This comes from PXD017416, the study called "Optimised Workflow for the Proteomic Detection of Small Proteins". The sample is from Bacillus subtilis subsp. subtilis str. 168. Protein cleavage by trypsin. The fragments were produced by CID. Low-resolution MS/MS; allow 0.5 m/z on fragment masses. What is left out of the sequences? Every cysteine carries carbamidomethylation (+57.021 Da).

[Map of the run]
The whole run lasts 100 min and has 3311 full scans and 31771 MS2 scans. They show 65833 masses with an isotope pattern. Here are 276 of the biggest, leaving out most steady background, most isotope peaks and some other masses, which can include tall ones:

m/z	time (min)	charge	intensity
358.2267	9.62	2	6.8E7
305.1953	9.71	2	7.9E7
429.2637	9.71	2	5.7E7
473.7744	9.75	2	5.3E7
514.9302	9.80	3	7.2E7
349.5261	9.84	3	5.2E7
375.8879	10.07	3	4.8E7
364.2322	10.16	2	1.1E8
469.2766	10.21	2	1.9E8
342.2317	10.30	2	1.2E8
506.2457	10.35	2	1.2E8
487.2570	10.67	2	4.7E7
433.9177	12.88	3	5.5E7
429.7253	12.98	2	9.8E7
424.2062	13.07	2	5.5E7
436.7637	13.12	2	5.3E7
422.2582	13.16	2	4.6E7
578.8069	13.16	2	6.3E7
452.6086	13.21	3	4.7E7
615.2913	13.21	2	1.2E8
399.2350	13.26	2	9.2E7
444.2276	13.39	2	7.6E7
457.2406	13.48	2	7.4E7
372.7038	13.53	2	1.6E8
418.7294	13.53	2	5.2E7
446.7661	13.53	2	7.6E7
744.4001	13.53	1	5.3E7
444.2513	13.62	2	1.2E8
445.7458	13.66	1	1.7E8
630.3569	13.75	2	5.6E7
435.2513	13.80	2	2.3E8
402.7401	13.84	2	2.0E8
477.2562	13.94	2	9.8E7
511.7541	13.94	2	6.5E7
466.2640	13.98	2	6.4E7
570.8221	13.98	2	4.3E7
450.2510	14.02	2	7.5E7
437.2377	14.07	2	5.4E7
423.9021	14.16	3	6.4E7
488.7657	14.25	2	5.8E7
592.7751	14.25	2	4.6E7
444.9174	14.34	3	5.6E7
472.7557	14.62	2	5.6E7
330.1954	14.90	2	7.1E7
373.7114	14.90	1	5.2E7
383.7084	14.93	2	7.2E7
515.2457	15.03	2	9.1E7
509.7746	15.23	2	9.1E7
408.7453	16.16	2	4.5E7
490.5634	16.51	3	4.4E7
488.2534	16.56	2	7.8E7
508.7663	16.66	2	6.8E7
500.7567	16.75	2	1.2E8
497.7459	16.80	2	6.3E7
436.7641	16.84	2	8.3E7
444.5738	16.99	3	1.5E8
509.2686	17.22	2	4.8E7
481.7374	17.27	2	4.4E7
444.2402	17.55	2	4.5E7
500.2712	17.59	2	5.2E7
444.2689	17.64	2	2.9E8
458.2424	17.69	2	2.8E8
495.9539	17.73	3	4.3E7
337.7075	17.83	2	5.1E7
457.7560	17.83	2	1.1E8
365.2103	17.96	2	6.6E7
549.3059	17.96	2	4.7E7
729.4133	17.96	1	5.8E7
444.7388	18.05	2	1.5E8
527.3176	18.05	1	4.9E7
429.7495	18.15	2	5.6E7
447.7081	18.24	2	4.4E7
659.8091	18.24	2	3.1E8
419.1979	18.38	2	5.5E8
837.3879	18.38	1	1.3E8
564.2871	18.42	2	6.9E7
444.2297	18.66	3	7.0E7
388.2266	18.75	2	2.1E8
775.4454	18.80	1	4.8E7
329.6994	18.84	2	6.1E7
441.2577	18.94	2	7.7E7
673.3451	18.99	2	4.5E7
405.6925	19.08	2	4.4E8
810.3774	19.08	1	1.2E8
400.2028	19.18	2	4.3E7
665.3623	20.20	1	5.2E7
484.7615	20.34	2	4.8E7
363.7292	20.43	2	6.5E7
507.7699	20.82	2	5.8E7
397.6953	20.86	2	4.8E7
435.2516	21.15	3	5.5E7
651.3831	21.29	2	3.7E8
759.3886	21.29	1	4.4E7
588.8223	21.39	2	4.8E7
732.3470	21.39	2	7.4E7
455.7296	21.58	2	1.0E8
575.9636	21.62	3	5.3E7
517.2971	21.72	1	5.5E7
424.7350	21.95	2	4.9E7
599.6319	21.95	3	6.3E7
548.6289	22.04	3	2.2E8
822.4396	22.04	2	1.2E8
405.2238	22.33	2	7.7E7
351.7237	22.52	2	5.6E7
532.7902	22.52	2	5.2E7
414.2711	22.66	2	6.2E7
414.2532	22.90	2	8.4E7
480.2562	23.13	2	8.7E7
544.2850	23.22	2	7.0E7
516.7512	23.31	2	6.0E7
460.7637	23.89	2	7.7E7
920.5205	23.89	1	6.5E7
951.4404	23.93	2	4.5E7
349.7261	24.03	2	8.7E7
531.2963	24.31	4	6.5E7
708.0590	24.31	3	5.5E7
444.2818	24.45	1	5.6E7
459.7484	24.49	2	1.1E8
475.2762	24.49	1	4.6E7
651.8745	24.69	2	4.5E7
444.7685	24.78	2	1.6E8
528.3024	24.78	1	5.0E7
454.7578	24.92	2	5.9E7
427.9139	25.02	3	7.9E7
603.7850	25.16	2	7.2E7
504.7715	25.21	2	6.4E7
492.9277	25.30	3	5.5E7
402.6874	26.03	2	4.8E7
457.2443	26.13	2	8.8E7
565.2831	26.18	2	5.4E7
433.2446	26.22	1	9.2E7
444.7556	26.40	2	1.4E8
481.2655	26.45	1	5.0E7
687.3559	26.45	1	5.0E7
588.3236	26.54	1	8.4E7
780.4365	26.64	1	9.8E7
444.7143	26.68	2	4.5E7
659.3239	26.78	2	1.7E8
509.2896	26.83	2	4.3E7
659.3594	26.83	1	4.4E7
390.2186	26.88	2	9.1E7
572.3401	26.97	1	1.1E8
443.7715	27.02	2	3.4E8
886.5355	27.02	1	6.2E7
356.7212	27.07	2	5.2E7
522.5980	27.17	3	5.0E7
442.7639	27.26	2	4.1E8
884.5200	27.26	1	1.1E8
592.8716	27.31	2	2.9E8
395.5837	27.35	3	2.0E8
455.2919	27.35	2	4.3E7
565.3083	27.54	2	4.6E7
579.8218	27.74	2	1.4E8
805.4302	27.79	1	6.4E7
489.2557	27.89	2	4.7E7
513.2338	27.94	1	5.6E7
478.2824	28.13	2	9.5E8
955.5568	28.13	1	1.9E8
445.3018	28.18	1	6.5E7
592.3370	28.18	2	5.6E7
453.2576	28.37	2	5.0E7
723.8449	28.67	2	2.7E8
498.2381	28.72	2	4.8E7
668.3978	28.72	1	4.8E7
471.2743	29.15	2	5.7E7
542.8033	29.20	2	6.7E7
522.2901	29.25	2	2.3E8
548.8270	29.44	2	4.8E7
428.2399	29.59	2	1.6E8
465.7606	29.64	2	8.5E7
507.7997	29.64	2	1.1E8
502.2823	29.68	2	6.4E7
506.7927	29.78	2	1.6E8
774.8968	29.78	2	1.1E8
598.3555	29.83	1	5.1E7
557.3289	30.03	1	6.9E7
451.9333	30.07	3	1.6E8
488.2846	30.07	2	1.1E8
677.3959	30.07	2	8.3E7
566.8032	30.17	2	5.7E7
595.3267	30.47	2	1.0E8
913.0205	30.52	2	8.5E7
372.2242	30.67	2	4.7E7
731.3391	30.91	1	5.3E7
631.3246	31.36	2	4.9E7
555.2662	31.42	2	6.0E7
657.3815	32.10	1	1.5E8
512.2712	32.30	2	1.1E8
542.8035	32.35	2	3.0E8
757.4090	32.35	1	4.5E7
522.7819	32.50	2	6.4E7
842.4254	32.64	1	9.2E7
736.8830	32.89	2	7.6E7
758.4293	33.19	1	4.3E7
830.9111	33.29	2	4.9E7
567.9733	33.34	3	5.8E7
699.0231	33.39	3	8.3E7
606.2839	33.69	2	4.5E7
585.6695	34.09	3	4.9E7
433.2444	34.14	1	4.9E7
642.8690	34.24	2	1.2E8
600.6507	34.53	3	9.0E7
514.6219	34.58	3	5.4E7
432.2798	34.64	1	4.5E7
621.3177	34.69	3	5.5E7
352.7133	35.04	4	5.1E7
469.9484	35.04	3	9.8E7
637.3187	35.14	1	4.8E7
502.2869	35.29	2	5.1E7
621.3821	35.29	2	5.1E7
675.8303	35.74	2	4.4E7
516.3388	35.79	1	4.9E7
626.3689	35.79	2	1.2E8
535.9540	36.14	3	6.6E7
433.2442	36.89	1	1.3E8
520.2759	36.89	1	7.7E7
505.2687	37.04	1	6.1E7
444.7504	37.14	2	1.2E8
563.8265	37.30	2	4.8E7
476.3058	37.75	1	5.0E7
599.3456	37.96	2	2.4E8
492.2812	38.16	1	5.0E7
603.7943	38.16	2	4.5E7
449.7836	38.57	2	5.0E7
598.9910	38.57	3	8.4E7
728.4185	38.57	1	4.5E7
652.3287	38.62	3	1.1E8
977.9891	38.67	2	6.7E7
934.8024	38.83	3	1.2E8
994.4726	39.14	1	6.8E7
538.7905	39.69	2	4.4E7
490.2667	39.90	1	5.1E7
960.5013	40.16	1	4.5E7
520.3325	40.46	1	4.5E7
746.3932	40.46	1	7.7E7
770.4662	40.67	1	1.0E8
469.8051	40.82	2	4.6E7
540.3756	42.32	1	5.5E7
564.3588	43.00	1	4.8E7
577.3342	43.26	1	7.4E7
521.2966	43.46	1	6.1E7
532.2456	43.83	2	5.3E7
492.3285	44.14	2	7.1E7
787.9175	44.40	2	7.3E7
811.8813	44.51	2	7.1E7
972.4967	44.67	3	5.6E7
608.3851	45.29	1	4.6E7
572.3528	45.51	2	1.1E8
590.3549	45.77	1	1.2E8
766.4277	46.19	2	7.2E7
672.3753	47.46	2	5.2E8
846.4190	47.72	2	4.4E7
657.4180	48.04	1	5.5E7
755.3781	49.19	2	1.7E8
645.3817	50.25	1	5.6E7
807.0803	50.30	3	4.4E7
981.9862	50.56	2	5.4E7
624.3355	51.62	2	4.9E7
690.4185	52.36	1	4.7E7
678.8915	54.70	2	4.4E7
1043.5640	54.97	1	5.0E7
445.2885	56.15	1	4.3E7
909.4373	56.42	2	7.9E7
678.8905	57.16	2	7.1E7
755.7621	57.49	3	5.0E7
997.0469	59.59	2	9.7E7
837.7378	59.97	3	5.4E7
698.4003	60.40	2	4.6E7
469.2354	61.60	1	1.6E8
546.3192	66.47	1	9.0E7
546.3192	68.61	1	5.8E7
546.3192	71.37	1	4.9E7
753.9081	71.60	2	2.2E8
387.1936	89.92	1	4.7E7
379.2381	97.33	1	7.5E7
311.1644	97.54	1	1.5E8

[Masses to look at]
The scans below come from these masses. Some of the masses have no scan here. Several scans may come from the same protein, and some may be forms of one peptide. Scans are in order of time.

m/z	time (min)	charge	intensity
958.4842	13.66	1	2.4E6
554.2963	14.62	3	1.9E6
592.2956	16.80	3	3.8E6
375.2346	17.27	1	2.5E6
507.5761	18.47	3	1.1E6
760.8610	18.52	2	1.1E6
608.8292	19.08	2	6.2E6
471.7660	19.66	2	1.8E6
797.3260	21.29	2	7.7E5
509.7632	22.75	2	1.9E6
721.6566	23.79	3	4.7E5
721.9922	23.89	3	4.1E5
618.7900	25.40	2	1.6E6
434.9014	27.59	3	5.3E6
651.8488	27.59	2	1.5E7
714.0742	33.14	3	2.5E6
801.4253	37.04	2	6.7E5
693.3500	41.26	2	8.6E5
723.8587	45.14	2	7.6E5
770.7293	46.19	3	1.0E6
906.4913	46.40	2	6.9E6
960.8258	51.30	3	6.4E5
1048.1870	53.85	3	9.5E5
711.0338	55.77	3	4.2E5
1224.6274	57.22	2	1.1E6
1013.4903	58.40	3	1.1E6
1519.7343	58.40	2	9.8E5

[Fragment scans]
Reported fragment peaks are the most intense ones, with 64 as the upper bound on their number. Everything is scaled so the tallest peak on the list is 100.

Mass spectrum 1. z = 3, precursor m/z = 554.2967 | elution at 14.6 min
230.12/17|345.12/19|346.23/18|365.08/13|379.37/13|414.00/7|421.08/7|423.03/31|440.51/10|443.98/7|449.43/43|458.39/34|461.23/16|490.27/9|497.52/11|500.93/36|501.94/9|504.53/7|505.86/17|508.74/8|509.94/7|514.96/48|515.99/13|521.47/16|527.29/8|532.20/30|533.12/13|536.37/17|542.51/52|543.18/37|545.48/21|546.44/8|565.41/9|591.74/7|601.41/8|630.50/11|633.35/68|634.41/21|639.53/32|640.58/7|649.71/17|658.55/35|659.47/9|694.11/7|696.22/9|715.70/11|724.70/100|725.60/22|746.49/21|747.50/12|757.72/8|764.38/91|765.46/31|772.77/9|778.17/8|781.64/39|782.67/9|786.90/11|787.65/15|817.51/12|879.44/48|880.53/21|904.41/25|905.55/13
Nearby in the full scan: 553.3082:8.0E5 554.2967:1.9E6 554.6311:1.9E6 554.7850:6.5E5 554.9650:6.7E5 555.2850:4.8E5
Fragment ions: y4 461.23, y5 532.20, y6 633.35, y7 746.49, y8 817.51, y9 904.41, y12++ 639.53, y13++ 696.22, y14++ 724.70, y15++ 781.64, b7++ 379.37, b8++ 423.03, b9++ 458.39, b10++ 514.96, b11++ 565.41, b14++ 694.11, b9-H2O++ 449.43, b10-H2O++ or b15+++ 505.86, b5 or y15+++ 521.47, b13++ or b6 658.55, y5 iso1 533.12, y6 iso1 634.41, y7 iso1 747.50, y9 iso1 905.55
Putative IDs:
1) VNGIHHVSALTADAQK (very high, 99%)
Protein: Putative ring-cleaving dioxygenase MhqA (mhqA, O34689)

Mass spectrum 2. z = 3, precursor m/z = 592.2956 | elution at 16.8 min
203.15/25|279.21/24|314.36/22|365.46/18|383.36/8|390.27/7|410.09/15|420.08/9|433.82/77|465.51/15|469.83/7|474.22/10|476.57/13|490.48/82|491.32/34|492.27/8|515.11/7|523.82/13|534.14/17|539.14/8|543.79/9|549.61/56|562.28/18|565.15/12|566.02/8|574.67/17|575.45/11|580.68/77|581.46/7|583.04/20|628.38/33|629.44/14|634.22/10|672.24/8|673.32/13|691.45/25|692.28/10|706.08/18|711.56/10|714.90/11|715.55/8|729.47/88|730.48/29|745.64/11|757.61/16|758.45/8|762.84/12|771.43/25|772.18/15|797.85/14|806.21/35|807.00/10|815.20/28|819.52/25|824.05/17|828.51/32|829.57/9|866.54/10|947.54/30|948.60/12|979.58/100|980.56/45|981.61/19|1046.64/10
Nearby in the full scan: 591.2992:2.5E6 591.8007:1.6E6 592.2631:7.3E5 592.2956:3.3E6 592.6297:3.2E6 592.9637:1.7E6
Fragment ions: y5 491.32, y6 628.38, y7 729.47, y7++ 365.46, y8 828.51, y12++ 672.24, y13++ 745.64, y14+++ 549.61, b4 562.28, b5 691.45, b6 819.52, b7 947.54, b8 1046.64, b8++ 523.82, b9++ 574.67, b12++ 714.90, b13++ 771.43, b14++ 815.20, y9-H2O++ 469.83, b5-H2O 673.32, b7-H2O++ 465.51, b12-H2O++ 706.08, b7++ or y5-NH3 474.22, y5 iso1 492.27, y6 iso1 629.44, b5 iso1 692.28, y7 iso1 730.48, y8 iso1 829.57, b7 iso1 948.60
Putative IDs:
1) ERFEEQQVTHSGISK (very high, 99%)
Protein: Putative ring-cleaving dioxygenase MhqA (mhqA, O34689)

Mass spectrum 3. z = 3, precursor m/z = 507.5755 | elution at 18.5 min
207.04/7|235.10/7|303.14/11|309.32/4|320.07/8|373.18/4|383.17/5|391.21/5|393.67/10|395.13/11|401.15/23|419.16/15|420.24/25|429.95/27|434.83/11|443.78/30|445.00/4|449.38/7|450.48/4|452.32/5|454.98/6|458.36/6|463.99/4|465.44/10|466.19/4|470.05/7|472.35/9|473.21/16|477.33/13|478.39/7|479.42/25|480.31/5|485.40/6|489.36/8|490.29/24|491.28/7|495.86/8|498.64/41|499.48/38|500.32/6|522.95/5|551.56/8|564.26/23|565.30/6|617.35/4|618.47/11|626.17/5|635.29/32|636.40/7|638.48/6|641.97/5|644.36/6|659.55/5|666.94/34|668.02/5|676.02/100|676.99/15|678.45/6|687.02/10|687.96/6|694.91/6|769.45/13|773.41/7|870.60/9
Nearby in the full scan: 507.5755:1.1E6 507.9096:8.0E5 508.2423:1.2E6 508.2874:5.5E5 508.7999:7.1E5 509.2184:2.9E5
Fragment ions: y4 420.24, y5 477.33, y6 564.26, y7 635.29, y12++ 618.47, y13++ 676.02, b4 401.15, b7 773.41, b8++ 443.78, b9++ 479.42, y13-H2O++ 666.94, b4-H2O 383.17, b8-H2O++ 434.83, a4 373.18, y6 iso1 565.30, y7 iso1 636.40
Putative IDs:
1) GLDDSREIASGGESK (very high, 99%)
Protein: Cytochrome c-550 (cccA, P24469)

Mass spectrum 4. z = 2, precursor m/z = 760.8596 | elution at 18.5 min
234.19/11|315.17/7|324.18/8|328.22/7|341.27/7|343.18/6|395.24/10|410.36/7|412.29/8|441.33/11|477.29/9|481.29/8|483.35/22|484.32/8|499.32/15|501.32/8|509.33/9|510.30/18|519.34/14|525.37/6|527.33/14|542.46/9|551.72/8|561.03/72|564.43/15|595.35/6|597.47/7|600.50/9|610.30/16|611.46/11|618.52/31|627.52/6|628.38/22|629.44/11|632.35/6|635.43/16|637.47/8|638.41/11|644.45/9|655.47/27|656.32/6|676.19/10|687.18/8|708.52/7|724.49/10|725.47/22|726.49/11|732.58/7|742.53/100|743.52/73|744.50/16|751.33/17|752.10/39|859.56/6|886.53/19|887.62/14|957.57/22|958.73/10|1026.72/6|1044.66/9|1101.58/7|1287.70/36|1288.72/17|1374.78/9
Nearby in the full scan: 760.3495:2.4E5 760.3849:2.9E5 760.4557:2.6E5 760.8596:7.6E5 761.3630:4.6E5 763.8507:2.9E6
Same neutral mass as scan 3, in a different charge state and at about the same time. Recurring here: scan 3's y5, y6, y7, y12++ and y13++.
Fragment ions: y2 234.19, y5 477.29, y6 564.43, y7 635.43, y11++ 561.03, y12++ 618.52, y13++ 676.19, y14++ 732.58, b6 644.45, b8 886.53, b9 957.57, b10 1044.66, b11 1101.58, b13 1287.70, b14 1374.78, y9-H2O 859.56, b6-NH3 627.52, b10-H2O 1026.72, precursor-H2O++ 752.10, b9 iso1 958.73, b13 iso1 1288.72
Putative IDs:
1) GLDDSREIASGGESK (very high, 99%)
Protein: Cytochrome c-550 (cccA, P24469)

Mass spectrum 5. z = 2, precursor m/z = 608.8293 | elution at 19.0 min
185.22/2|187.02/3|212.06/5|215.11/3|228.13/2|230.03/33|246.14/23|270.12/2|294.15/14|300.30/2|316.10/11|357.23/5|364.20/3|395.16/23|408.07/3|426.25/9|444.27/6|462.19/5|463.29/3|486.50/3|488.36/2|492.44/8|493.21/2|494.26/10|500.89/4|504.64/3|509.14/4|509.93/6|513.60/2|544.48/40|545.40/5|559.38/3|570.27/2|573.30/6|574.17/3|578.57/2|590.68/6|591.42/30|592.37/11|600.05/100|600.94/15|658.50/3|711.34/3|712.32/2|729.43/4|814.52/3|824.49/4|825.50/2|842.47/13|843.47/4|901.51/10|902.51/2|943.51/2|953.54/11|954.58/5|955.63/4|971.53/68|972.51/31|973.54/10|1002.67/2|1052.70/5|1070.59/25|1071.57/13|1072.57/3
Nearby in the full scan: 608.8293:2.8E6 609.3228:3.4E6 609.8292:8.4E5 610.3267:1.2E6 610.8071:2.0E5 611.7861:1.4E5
Fragment ions: y4 488.36, y9++ 500.89, y10++ 544.48, b7 729.43, b8 842.47, b9 971.53, b10 1070.59, y2-H2O 228.13, y3-H2O 357.23, b7-H2O 711.34, b8-H2O 824.49, b9-H2O 953.54, b10-H2O 1052.70, y2 or a3 246.14, precursor-H2O++ 600.05, b8 iso1 843.47, b9 iso1 972.51, b10 iso1 1071.57
Putative IDs:
1) ESGERVALEVK (very high, 99%)
Protein: Co-chaperonin GroES (groES, P28599)

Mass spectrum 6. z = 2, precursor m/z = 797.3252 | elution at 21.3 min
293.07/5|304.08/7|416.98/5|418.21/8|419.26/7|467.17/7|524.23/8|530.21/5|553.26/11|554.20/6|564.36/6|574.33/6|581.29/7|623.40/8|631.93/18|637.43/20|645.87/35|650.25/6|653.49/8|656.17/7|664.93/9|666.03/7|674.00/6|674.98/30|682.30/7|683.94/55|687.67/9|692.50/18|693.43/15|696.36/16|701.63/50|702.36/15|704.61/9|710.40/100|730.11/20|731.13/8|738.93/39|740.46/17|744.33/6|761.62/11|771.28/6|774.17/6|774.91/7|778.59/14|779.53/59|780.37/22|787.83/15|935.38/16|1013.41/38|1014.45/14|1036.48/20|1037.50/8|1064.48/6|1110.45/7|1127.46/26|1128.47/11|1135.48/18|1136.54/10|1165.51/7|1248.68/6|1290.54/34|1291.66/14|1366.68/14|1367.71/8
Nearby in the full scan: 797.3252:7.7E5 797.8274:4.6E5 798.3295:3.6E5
Fragment ions: y3 304.08, y4 467.17, y5 581.29, y6 710.40, y9 1064.48, y10 1135.48, y11 1248.68, b5 530.21, b9 1013.41, b10 1127.46, b11 1290.54, b11++ 645.87, b13++ 738.93, b10-NH3 1110.45, b9 iso1 1014.45, b10 iso1 1128.47, y10 iso1 1136.54, b11 iso1 1291.66
Putative IDs:
1) ANCIACHGENYEGV (very high, 99%)
Protein: Cytochrome c-550 (cccA, P24469)

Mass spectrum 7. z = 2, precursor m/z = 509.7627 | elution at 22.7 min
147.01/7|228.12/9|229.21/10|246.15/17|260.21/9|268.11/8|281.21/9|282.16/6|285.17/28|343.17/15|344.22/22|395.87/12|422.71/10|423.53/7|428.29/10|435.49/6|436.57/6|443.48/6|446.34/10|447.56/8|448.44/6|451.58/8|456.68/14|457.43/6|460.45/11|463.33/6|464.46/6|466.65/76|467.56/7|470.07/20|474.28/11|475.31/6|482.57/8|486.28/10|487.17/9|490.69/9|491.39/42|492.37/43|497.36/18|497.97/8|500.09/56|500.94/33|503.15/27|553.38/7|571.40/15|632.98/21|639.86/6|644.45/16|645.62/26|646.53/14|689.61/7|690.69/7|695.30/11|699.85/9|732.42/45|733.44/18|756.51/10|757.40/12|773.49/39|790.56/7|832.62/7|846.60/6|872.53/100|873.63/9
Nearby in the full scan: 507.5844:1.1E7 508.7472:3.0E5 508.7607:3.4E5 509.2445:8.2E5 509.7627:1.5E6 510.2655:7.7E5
Fragment ions: y2 260.21, y8 790.56, y8++ 395.87, b2 229.21, b7 644.45, b9 872.53, b3-H2O 268.11, b5 or y4 474.28, b9 iso1 873.63
Putative IDs:
1) NNGSTAVDLK (very high, 99%)
Protein: Endoglucanase (egl, A0A2R4KNC3)

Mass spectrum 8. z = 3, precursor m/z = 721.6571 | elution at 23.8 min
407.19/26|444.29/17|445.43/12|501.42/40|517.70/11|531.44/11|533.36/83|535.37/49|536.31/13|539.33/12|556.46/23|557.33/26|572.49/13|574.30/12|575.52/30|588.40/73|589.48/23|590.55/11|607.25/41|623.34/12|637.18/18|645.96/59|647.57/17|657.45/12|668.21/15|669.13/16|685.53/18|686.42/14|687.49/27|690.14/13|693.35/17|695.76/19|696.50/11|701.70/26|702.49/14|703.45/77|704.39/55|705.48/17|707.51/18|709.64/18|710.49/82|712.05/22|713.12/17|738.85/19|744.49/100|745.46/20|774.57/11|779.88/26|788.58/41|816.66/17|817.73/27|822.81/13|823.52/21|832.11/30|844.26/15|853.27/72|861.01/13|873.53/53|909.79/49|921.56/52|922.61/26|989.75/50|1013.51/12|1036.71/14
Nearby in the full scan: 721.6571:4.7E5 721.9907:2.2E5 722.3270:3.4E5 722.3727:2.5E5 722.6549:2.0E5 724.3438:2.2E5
Against scan 6, the neutral mass is about 569.31 Da heavier. Shared peaks include scan 6's b9, b11++ and b13++. Shifted by that mass: scan 6's y3 to 873.53 (y9 here).
Fragment ions: y4 444.29, y5 501.42, y6 588.40, y7 687.49, y8 744.49, y9 873.53, y13++ 669.13, y16++ 853.27, y17++ 909.79, y18++ 989.75, b9 1013.51, b11++ 645.96, b12++ 710.49, b13++ 738.85, b14++ 788.58, b15++ 832.11, y6 iso1 589.48, y8 iso1 745.46
Putative IDs:
1) ANCIACHGENYEGVSGPSLK (very high, 99%)
Protein: Cytochrome c-550 (cccA, P24469)

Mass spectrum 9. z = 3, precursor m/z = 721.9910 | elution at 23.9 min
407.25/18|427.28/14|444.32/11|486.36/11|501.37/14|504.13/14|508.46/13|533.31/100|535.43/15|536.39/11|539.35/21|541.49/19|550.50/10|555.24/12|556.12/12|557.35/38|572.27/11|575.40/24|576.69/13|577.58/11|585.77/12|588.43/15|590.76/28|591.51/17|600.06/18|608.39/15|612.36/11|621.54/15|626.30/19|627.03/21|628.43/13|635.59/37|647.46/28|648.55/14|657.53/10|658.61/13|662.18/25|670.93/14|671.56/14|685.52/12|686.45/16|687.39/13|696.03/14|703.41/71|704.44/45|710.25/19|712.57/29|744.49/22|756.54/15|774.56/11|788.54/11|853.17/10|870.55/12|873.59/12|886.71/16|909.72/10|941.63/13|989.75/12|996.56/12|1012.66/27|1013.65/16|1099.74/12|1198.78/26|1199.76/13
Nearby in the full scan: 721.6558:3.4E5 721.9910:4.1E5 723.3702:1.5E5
Fragment ions: y4 444.32, y5 501.37, y6 588.43, y8 744.49, y9 873.59, y16++ 853.17, y17++ 909.72, y18++ 989.75, b12++ 710.25, b14++ 788.54
Putative IDs:
1) ANCIACHGENYEGVSGPSLK with an M+1 precursor (high, 90%)
Protein: Cytochrome c-550 (cccA, P24469)

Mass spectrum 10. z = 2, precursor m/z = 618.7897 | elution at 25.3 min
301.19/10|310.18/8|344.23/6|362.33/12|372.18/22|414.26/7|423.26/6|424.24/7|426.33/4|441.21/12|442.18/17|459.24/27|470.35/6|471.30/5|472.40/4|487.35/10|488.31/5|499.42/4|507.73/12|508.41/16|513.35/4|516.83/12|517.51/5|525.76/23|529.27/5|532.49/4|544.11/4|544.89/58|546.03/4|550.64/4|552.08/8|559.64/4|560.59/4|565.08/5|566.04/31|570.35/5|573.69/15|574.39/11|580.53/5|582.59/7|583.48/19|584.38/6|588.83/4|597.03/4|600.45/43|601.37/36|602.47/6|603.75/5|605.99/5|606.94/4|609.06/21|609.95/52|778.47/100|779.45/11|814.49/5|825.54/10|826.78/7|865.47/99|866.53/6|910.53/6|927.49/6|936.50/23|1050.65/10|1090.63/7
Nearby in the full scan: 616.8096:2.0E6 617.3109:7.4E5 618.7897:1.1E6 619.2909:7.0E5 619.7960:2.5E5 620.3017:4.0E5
Fragment ions: y2 310.18, y3 423.26, y6 778.47, y7 865.47, y8 936.50, y9 1050.65, y9++ 525.76, b3 301.19, b4 372.18, b5 459.24, b8 814.49, b9 927.49, b10 1090.63, y9-H2O++ 516.83, b5-H2O 441.21, b5-NH3 442.18, b9-NH3 910.53, a4 344.23, precursor-H2O++ 609.95, y6 iso1 779.45, y7 iso1 866.53
Putative IDs:
1) DANASPEEIYK (very high, 99%)
Protein: Cytochrome c-550 (cccA, P24469)

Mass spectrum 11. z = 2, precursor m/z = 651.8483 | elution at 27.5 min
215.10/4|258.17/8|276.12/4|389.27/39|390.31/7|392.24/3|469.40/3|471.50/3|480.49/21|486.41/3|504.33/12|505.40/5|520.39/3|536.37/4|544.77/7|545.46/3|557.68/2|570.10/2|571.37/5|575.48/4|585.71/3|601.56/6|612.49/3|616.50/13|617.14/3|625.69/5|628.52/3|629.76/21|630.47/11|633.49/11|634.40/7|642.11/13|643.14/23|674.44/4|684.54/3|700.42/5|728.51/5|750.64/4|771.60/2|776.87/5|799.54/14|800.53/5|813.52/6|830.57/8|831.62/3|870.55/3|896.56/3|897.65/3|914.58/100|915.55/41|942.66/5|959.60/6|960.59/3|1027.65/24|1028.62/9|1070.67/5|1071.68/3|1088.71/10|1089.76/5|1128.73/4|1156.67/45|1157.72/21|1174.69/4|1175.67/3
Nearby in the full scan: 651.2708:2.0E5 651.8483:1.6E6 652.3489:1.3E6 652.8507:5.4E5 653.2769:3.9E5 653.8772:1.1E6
Fragment ions: y2 276.12, y3 389.27, y4 504.33, y5 575.48, y6 674.44, y7 830.57, y8 959.60, y8++ 480.49, y9 1088.71, b6 728.51, b7 799.54, b8 914.58, b9 1027.65, b10 1156.67, y2-H2O 258.17, y4-H2O 486.41, y7-NH3 813.52, y8-NH3 942.66, y9-H2O 1070.67, b8-H2O 896.56, a10 1128.73, precursor-H2O++ 643.14, y3 iso1 390.31, y4 iso1 505.40, b7 iso1 800.53, y7 iso1 831.62, b8 iso1 915.55, y8 iso1 960.59, b9 iso1 1028.62, y9 iso1 1089.76, b10 iso1 1157.72
Putative IDs:
1) TLEERVADLEK (very high, 99%)
Protein: SPbeta prophage-derived stress response protein SCP1 (yorD, P68575)

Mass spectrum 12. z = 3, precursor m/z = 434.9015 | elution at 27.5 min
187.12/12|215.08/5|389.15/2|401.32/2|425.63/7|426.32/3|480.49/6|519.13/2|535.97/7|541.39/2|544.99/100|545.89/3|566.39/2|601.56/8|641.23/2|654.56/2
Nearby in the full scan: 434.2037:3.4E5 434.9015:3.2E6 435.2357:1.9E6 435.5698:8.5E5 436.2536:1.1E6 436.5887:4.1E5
Fragment ions: y8++ 480.49, y9++ 544.99, y10++ 601.56, y10+++ 401.32, b2 215.08, y9-H2O++ 535.97, a2 187.12
Putative IDs:
1) TLEERVADLEK (high, 90%)
Protein: SPbeta prophage-derived stress response protein SCP1 (yorD, P68575)

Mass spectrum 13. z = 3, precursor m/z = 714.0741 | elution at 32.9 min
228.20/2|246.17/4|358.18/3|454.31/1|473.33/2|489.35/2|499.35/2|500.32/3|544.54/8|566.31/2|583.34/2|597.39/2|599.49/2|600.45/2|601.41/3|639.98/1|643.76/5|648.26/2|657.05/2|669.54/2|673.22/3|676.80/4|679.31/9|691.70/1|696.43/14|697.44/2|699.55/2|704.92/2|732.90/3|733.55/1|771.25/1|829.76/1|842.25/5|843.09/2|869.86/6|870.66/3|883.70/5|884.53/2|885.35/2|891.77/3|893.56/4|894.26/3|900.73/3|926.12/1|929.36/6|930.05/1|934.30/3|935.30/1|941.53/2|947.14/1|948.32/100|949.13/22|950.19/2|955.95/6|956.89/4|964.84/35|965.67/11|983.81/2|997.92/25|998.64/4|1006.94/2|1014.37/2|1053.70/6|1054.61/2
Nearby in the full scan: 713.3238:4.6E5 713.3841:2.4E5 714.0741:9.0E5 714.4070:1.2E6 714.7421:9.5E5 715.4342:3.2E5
Fragment ions: y2 246.17, y10++ 544.54, y17++ 893.56, y19++ 964.84, y20++ 1014.37, b11 1053.70, b18++ 883.70, b19++ 948.32, b20++ 997.92, y3-NH3 358.18, b11 iso1 1054.61
Putative IDs:
1) IVAAGSGRVLESGERVALEVK (very high, 99%)
Protein: Co-chaperonin GroES (groES, P28599)

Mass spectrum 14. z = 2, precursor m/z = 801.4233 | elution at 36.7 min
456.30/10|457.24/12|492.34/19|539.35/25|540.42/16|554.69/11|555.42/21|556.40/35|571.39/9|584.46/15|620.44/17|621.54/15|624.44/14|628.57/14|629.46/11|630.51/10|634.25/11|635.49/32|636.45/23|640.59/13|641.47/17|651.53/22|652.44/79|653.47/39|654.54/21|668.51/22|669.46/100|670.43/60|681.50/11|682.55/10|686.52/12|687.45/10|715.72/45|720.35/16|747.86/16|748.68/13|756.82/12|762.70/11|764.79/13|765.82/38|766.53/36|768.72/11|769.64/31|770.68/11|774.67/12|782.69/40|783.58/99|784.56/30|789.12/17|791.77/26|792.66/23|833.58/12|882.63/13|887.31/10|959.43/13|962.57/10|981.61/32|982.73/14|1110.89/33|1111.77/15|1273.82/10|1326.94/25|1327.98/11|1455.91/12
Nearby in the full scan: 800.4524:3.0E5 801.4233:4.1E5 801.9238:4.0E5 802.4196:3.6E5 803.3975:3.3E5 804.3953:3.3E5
Fragment ions: y4 492.34, y6 720.35, y7 833.58, y8 962.57, y11 1273.82, y12++ 715.72, b6 640.59, b7 769.64, b8 882.63, b9 981.61, b10 1110.89, b12 1326.94, b13 1455.91, b7 iso1 770.68, b9 iso1 982.73, b10 iso1 1111.77, b12 iso1 1327.98
Putative IDs:
1) GDRVVIELVESEEK (very high, 99%)
Protein: Co-chaperonin GroES (groES, P28599)

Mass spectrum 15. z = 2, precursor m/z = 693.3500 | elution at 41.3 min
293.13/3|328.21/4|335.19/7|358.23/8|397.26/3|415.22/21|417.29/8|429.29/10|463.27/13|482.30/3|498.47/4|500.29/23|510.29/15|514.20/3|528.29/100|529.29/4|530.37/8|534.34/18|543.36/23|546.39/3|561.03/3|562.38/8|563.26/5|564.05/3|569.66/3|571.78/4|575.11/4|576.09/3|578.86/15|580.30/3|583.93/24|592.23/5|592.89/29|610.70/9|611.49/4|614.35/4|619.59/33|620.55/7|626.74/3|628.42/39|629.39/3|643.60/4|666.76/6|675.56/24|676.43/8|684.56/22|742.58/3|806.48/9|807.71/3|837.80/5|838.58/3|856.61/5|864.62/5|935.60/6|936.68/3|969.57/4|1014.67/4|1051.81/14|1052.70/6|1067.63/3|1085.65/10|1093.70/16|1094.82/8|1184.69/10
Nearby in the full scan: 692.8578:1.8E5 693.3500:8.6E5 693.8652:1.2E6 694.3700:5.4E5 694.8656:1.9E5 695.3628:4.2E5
Fragment ions: y3 417.29, y4 530.37, y5 643.60, y6 806.48, y7 935.60, y9 1093.70, b2 293.13, b5 580.30, b8 969.57, b10++ 619.59, b5-H2O 562.38, precursor-H2O++ 684.56, y7 iso1 936.68, y9 iso1 1094.82
Putative IDs:
1) YEGTEYLILRE (very high, 99%)
Protein: Co-chaperonin GroES (groES, P28599)

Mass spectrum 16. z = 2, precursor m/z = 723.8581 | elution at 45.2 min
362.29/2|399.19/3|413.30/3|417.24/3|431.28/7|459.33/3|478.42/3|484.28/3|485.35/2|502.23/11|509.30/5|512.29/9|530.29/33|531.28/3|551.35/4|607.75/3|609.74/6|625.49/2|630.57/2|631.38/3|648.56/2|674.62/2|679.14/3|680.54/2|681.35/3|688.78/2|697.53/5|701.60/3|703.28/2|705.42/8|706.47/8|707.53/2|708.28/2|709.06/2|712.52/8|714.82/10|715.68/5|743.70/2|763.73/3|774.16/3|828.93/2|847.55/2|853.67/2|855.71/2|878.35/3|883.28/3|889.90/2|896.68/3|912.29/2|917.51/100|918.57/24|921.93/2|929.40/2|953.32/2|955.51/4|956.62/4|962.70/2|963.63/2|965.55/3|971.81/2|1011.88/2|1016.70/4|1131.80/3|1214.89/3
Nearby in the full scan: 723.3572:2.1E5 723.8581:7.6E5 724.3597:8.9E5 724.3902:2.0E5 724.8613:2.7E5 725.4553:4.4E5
Fragment ions: y3 362.29, y4 509.30, y6 705.42, y8 917.51, b4 431.28, b5 530.29, b4-H2O 413.30, b5-H2O 512.29, a5 502.23, precursor-H2O++ 714.82, b5 iso1 531.28, y8 iso1 918.57
Putative IDs:
1) DLSDVPDPVFSQK (very high, 99%)
Protein: Phosphotransferase enzyme IIA component PtsA (ptsA, P50829)

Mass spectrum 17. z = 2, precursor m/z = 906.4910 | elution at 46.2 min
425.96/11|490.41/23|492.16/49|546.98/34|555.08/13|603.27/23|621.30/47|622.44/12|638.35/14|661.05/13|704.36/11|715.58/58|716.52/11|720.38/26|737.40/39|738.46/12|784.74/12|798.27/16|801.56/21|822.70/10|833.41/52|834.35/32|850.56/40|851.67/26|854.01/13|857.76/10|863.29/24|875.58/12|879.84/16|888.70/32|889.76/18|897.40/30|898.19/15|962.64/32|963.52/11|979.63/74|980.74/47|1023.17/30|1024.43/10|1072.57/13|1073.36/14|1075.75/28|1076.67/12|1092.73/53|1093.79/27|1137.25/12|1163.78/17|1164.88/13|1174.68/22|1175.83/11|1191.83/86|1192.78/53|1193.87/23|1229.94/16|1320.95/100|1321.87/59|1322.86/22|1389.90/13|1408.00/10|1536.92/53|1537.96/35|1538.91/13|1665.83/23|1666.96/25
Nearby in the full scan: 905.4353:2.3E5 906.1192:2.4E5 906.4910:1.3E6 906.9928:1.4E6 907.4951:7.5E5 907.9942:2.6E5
Relative to scan 14, this peptide measures about 210.14 Da heavier. The peaks in common include scan 14's y4, y7, y8 and y12++. Moved by the same mass: that scan's b6 to 850.56 (b8 here), b7 to 979.63 (b9 here), b8 to 1092.73 (b10 here), b9 to 1191.83 (b11 here), b10 to 1320.95 (b12 here).
Fragment ions: y4 492.16, y5 621.30, y7 833.41, y8 962.64, y10 1174.68, y12++ 715.58, y14++ 801.56, b6 638.35, b7 737.40, b8 850.56, b8++ 425.96, b9 979.63, b9++ 490.41, b10 1092.73, b10++ 546.98, b11 1191.83, b12 1320.95, b12++ 661.05, b13 1408.00, b14 1536.92, b15 1665.83, y5-H2O 603.27, b13-H2O 1389.90, a11 1163.78, y6 or b7-NH3 720.38, y9 or b10-NH3 1075.75, precursor-H2O++ 897.40, y5 iso1 622.44, b7 iso1 738.46, y7 iso1 834.35, b8 iso1 851.67, y8 iso1 963.52, b9 iso1 980.74, b10 iso1 1093.79, y10 iso1 1175.83, b11 iso1 1192.78, b12 iso1 1321.87, b14 iso1 1537.96, b15 iso1 1666.96
Putative IDs:
1) PLGDRVVIELVESEEK (very high, 99%)
Protein: Co-chaperonin GroES (groES, P28599)

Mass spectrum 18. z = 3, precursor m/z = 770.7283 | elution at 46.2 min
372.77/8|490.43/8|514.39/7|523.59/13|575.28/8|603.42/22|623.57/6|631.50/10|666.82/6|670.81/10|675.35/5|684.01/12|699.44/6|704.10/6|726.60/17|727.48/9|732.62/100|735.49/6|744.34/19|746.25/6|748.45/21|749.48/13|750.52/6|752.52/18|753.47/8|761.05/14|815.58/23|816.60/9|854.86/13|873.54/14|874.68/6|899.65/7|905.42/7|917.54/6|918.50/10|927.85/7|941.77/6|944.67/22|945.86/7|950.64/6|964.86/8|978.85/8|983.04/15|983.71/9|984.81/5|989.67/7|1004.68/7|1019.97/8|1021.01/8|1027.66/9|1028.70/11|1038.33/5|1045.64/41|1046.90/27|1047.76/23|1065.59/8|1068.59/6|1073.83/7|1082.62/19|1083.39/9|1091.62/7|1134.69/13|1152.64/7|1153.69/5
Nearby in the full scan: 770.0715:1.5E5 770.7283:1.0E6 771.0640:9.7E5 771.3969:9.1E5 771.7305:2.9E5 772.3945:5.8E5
Fragment ions: y5 631.50, y6 744.34, y6++ 372.77, y7 873.54, y8 944.67, y9 1045.64, y9++ 523.59, y11++ 623.57, y13++ 748.45, y15++ 854.86, y19+++ 732.62, b4 490.43, b5 603.42, b7 815.58, b9 1065.59, b10 1152.64, b12++ 684.01, b16++ 918.50, b17++ 983.04, b19++ 1082.62, y9-H2O 1027.66, y9-NH3 1028.70, b10-H2O 1134.69, y6-H2O or y19-H2O+++ 726.60, b7 iso1 816.60, y7 iso1 874.68, y8 iso1 945.86, b10 iso1 1153.69
Putative IDs:
1) DRAFLPDYSSITAEIREQAK (very high, 99%)
Protein: L-glutamine--4-(methylsulfanyl)-2-oxobutanoate aminotransferase (mtnE, O31665)

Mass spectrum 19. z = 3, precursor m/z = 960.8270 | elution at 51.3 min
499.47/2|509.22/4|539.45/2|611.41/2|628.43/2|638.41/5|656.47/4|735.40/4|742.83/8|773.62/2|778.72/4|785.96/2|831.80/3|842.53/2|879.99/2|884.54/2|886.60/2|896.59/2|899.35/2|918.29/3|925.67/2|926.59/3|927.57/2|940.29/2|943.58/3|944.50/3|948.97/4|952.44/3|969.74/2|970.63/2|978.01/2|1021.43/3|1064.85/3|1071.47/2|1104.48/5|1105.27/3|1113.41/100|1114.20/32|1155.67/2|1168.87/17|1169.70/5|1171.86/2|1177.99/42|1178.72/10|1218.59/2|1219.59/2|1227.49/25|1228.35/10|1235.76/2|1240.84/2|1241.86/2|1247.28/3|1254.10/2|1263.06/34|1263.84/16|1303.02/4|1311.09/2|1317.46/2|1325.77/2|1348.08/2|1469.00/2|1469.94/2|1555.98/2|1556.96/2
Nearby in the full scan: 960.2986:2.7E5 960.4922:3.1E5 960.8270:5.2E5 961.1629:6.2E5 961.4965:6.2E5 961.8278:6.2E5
Fragment ions: y7 886.60, y22++ 1177.99, y23++ 1227.49, y24++ 1263.06, b12 1113.41, b14 1325.77, b6-H2O 509.22, y22-H2O++ or y22-NH3++ 1168.87
Putative IDs:
1) GEGIAVEPSSGEIVSPAEGEVIQIFHTK (very high, 99%)
Protein: Phosphotransferase enzyme IIA component PtsA (ptsA, P50829)

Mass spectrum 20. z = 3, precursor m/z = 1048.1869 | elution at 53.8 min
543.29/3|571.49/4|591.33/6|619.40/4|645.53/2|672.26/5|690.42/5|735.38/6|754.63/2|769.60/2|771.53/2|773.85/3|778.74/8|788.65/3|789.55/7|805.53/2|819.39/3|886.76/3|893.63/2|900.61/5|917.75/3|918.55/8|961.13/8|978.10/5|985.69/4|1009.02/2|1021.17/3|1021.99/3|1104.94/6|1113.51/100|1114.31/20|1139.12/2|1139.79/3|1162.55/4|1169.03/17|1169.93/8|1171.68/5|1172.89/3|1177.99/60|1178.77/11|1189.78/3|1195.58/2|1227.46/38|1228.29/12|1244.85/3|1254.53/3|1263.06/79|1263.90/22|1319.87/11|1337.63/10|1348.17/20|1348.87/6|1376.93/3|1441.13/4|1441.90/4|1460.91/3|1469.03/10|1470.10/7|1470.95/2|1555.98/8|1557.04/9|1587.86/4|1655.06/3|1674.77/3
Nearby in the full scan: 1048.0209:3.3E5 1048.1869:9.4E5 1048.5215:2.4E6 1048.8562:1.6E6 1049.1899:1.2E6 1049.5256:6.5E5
Relative to scan 19, the neutral mass is about 262.08 Da heavier. The peaks in common include that scan's y22++, y23++ and y24++. Moved by the same mass: scan 19's b14 to 1587.86 (b16 here).
Fragment ions: y5 645.53, y8 985.69, y13 1469.03, y14 1555.98, y14++ 778.74, y15 1655.06, y19++ 1021.17, y21++ 1113.51, y22++ 1177.99, y23++ 1227.46, y24++ 1263.06, y26++ 1348.17, y28++ 1441.13, b6 619.40, b7 690.42, b8 789.55, b9 918.55, b12 1189.78, b16 1587.86, b17 1674.77, y22-H2O++ 1169.03, b8-H2O 771.53, b9-H2O 900.61, y13 iso1 1470.10, y14 iso1 1557.04
Putative IDs:
1) MMGEGIAVEPSSGEIVSPAEGEVIQIFHTK (very high, 99%)
Protein: Phosphotransferase enzyme IIA component PtsA (ptsA, P50829)

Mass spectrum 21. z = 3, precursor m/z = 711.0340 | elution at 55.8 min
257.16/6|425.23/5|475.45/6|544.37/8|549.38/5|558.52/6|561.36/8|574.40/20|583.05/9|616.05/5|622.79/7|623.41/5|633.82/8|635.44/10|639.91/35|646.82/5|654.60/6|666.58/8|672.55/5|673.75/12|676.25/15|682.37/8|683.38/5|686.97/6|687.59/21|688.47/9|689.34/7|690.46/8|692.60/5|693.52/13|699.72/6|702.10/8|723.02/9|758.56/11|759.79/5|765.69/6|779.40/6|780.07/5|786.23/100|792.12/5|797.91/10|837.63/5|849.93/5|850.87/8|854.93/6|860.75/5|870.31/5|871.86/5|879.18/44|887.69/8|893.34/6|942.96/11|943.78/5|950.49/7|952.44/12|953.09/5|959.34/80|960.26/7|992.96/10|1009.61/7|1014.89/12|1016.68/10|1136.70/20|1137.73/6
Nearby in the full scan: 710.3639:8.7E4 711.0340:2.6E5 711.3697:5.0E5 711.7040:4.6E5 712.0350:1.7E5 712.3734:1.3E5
Fragment ions: y4 475.45, y5 574.40, y6 687.59, y7 758.56, y8 887.69, y9 1016.68, y14++ 786.23, y16++ 879.18, y17++ 959.34, y17+++ 639.91, y18++ 1009.61, y18+++ 673.75, b5 561.36, b10++ 558.52, b13++ 723.02, b14++ 779.40, b17++ 942.96, b18++ 992.96, y6 iso1 688.47
Putative IDs:
1) LTCGEPGRMIEEAIVNLTK (very high, 99%)
Protein: Uncharacterized isochorismatase family protein PncA (pncA, O32091)

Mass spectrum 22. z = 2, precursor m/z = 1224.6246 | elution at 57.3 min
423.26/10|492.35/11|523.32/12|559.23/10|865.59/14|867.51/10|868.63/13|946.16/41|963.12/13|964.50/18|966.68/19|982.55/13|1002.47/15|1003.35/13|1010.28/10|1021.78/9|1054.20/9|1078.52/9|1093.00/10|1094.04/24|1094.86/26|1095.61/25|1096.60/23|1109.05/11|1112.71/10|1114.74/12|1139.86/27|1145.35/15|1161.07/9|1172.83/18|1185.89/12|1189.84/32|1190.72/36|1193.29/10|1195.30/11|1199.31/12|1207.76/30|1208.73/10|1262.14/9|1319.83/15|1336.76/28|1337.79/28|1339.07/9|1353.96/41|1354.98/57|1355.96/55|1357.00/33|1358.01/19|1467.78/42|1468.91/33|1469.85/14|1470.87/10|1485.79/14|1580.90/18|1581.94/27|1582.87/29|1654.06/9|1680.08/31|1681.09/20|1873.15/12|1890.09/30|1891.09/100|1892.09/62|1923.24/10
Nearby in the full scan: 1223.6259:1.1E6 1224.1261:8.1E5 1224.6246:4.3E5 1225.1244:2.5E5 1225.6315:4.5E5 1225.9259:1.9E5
Fragment ions: y9 865.59, y10 964.50, y14 1336.76, y15 1467.78, y16 1580.90, y17 1680.08, y19 1890.09, y20++ 1002.47, b6 559.23, b9 868.63, b11 1112.71, b11-H2O 1094.86, y14 iso1 1337.79, y15 iso1 1468.91, y17 iso1 1681.09
Putative IDs:
1) ASSTVIPIVIMN[Deamidated]GEAVGSMVSAGEK (very low, 25%)
Protein: Phosphotransferase enzyme IIA component PtsA (ptsA, P50829), if the peptide is right

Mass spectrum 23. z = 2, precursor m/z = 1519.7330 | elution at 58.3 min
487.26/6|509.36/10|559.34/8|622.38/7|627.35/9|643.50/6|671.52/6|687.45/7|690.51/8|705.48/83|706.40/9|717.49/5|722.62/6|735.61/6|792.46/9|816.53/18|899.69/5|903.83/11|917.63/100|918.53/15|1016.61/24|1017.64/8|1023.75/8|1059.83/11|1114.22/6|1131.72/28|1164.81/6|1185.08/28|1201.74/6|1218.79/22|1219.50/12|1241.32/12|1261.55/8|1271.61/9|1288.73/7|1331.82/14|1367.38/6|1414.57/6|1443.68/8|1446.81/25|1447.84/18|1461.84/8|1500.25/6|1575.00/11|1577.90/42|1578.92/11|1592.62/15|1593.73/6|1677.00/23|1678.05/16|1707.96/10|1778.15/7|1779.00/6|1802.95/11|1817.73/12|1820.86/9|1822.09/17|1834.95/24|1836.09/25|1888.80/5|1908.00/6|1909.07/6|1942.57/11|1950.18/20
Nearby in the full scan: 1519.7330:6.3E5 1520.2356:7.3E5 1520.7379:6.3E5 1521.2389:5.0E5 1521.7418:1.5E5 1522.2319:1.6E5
Relative to scan 16, this peptide measures about 1591.75 Da heavier. Shared peaks include scan 16's y4, y6 and y8.
Fragment ions: y4 509.36, y6 705.48, y8 917.63, y9 1016.61, y10 1131.72, y11 1218.79, y12 1331.82, y13 1446.81, y14 1577.90, y15 1677.00, y16 1778.15, y17 1834.95, y18 1950.18, y20++ 1059.83, y23++ 1241.32, b6 671.52, b14 1461.84, b16 1707.96, b17 1820.86, b18 1908.00, y6-H2O 687.45, y8-H2O 899.69, y11-NH3 1201.74, b7-H2O 816.53, b17-H2O 1802.95, a6 643.50, y6 iso1 706.40, y8 iso1 918.53, y9 iso1 1017.64, y13 iso1 1447.84, y14 iso1 1578.92, y15 iso1 1678.05, y16 iso1 1779.00, y17 iso1 1836.09, b18 iso1 1909.07
Putative IDs:
1) VTEEVIYSPADGTVMDLSDVPDPVFSQK (very high, 99%)
Protein: Phosphotransferase enzyme IIA component PtsA (ptsA, P50829)

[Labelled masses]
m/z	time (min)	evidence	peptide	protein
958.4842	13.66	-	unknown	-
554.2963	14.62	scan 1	VNGIHHVSALTADAQK	mhqA
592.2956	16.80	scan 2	ERFEEQQVTHSGISK	mhqA
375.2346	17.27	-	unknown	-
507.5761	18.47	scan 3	GLDDSREIASGGESK	cccA
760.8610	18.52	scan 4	GLDDSREIASGGESK	cccA
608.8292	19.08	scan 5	ESGERVALEVK	groES
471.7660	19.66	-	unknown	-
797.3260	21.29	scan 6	ANCIACHGENYEGV	cccA
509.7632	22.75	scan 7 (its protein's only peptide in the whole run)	NNGSTAVDLK	egl (rests on one peptide)
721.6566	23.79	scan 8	ANCIACHGENYEGVSGPSLK	cccA
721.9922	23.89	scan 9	ANCIACHGENYEGVSGPSLK with an M+1 precursor	cccA
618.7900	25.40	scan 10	DANASPEEIYK	cccA
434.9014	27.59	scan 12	TLEERVADLEK	yorD
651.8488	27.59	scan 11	TLEERVADLEK	yorD
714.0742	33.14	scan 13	IVAAGSGRVLESGERVALEVK	groES
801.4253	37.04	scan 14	GDRVVIELVESEEK	groES
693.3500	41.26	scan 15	YEGTEYLILRE	groES
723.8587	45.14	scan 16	DLSDVPDPVFSQK	ptsA
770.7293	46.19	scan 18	DRAFLPDYSSITAEIREQAK	mtnE
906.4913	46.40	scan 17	PLGDRVVIELVESEEK	groES
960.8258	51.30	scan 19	GEGIAVEPSSGEIVSPAEGEVIQIFHTK	ptsA
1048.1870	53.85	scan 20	MMGEGIAVEPSSGEIVSPAEGEVIQIFHTK	ptsA
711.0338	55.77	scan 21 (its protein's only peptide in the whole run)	LTCGEPGRMIEEAIVNLTK	pncA (rests on one peptide)
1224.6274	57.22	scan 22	ASSTVIPIVIMN[Deamidated]GEAVGSMVSAGEK (only a guess)	ptsA, if the peptide is right
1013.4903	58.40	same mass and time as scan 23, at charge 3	VTEEVIYSPADGTVMDLSDVPDPVFSQK	ptsA
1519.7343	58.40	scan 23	VTEEVIYSPADGTVMDLSDVPDPVFSQK	ptsA

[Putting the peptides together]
- Scans 1 and 2: 2 peptides of Putative ring-cleaving dioxygenase MhqA (mhqA, O34689). These scans cover residues 3-18 and 95-109 of its 316 residues.
- Scans 3, 4, 6, 8, 9 and 10: 4 peptides of Cytochrome c-550 (cccA, P24469). These scans cover residues 27-41 and 47-77 of its 120 residues.
- Scans 5, 13, 14, 15 and 17: 5 peptides of Co-chaperonin GroES (groES, P28599). These scans cover residues 4-19, 39-59 and 76-86 of its 94 residues.
- Scans 16, 19, 20 and 23: 4 peptides of Phosphotransferase enzyme IIA component PtsA (ptsA, P50829). These scans cover residues 15-72 of its 168 residues. Scan 22 may belong here too.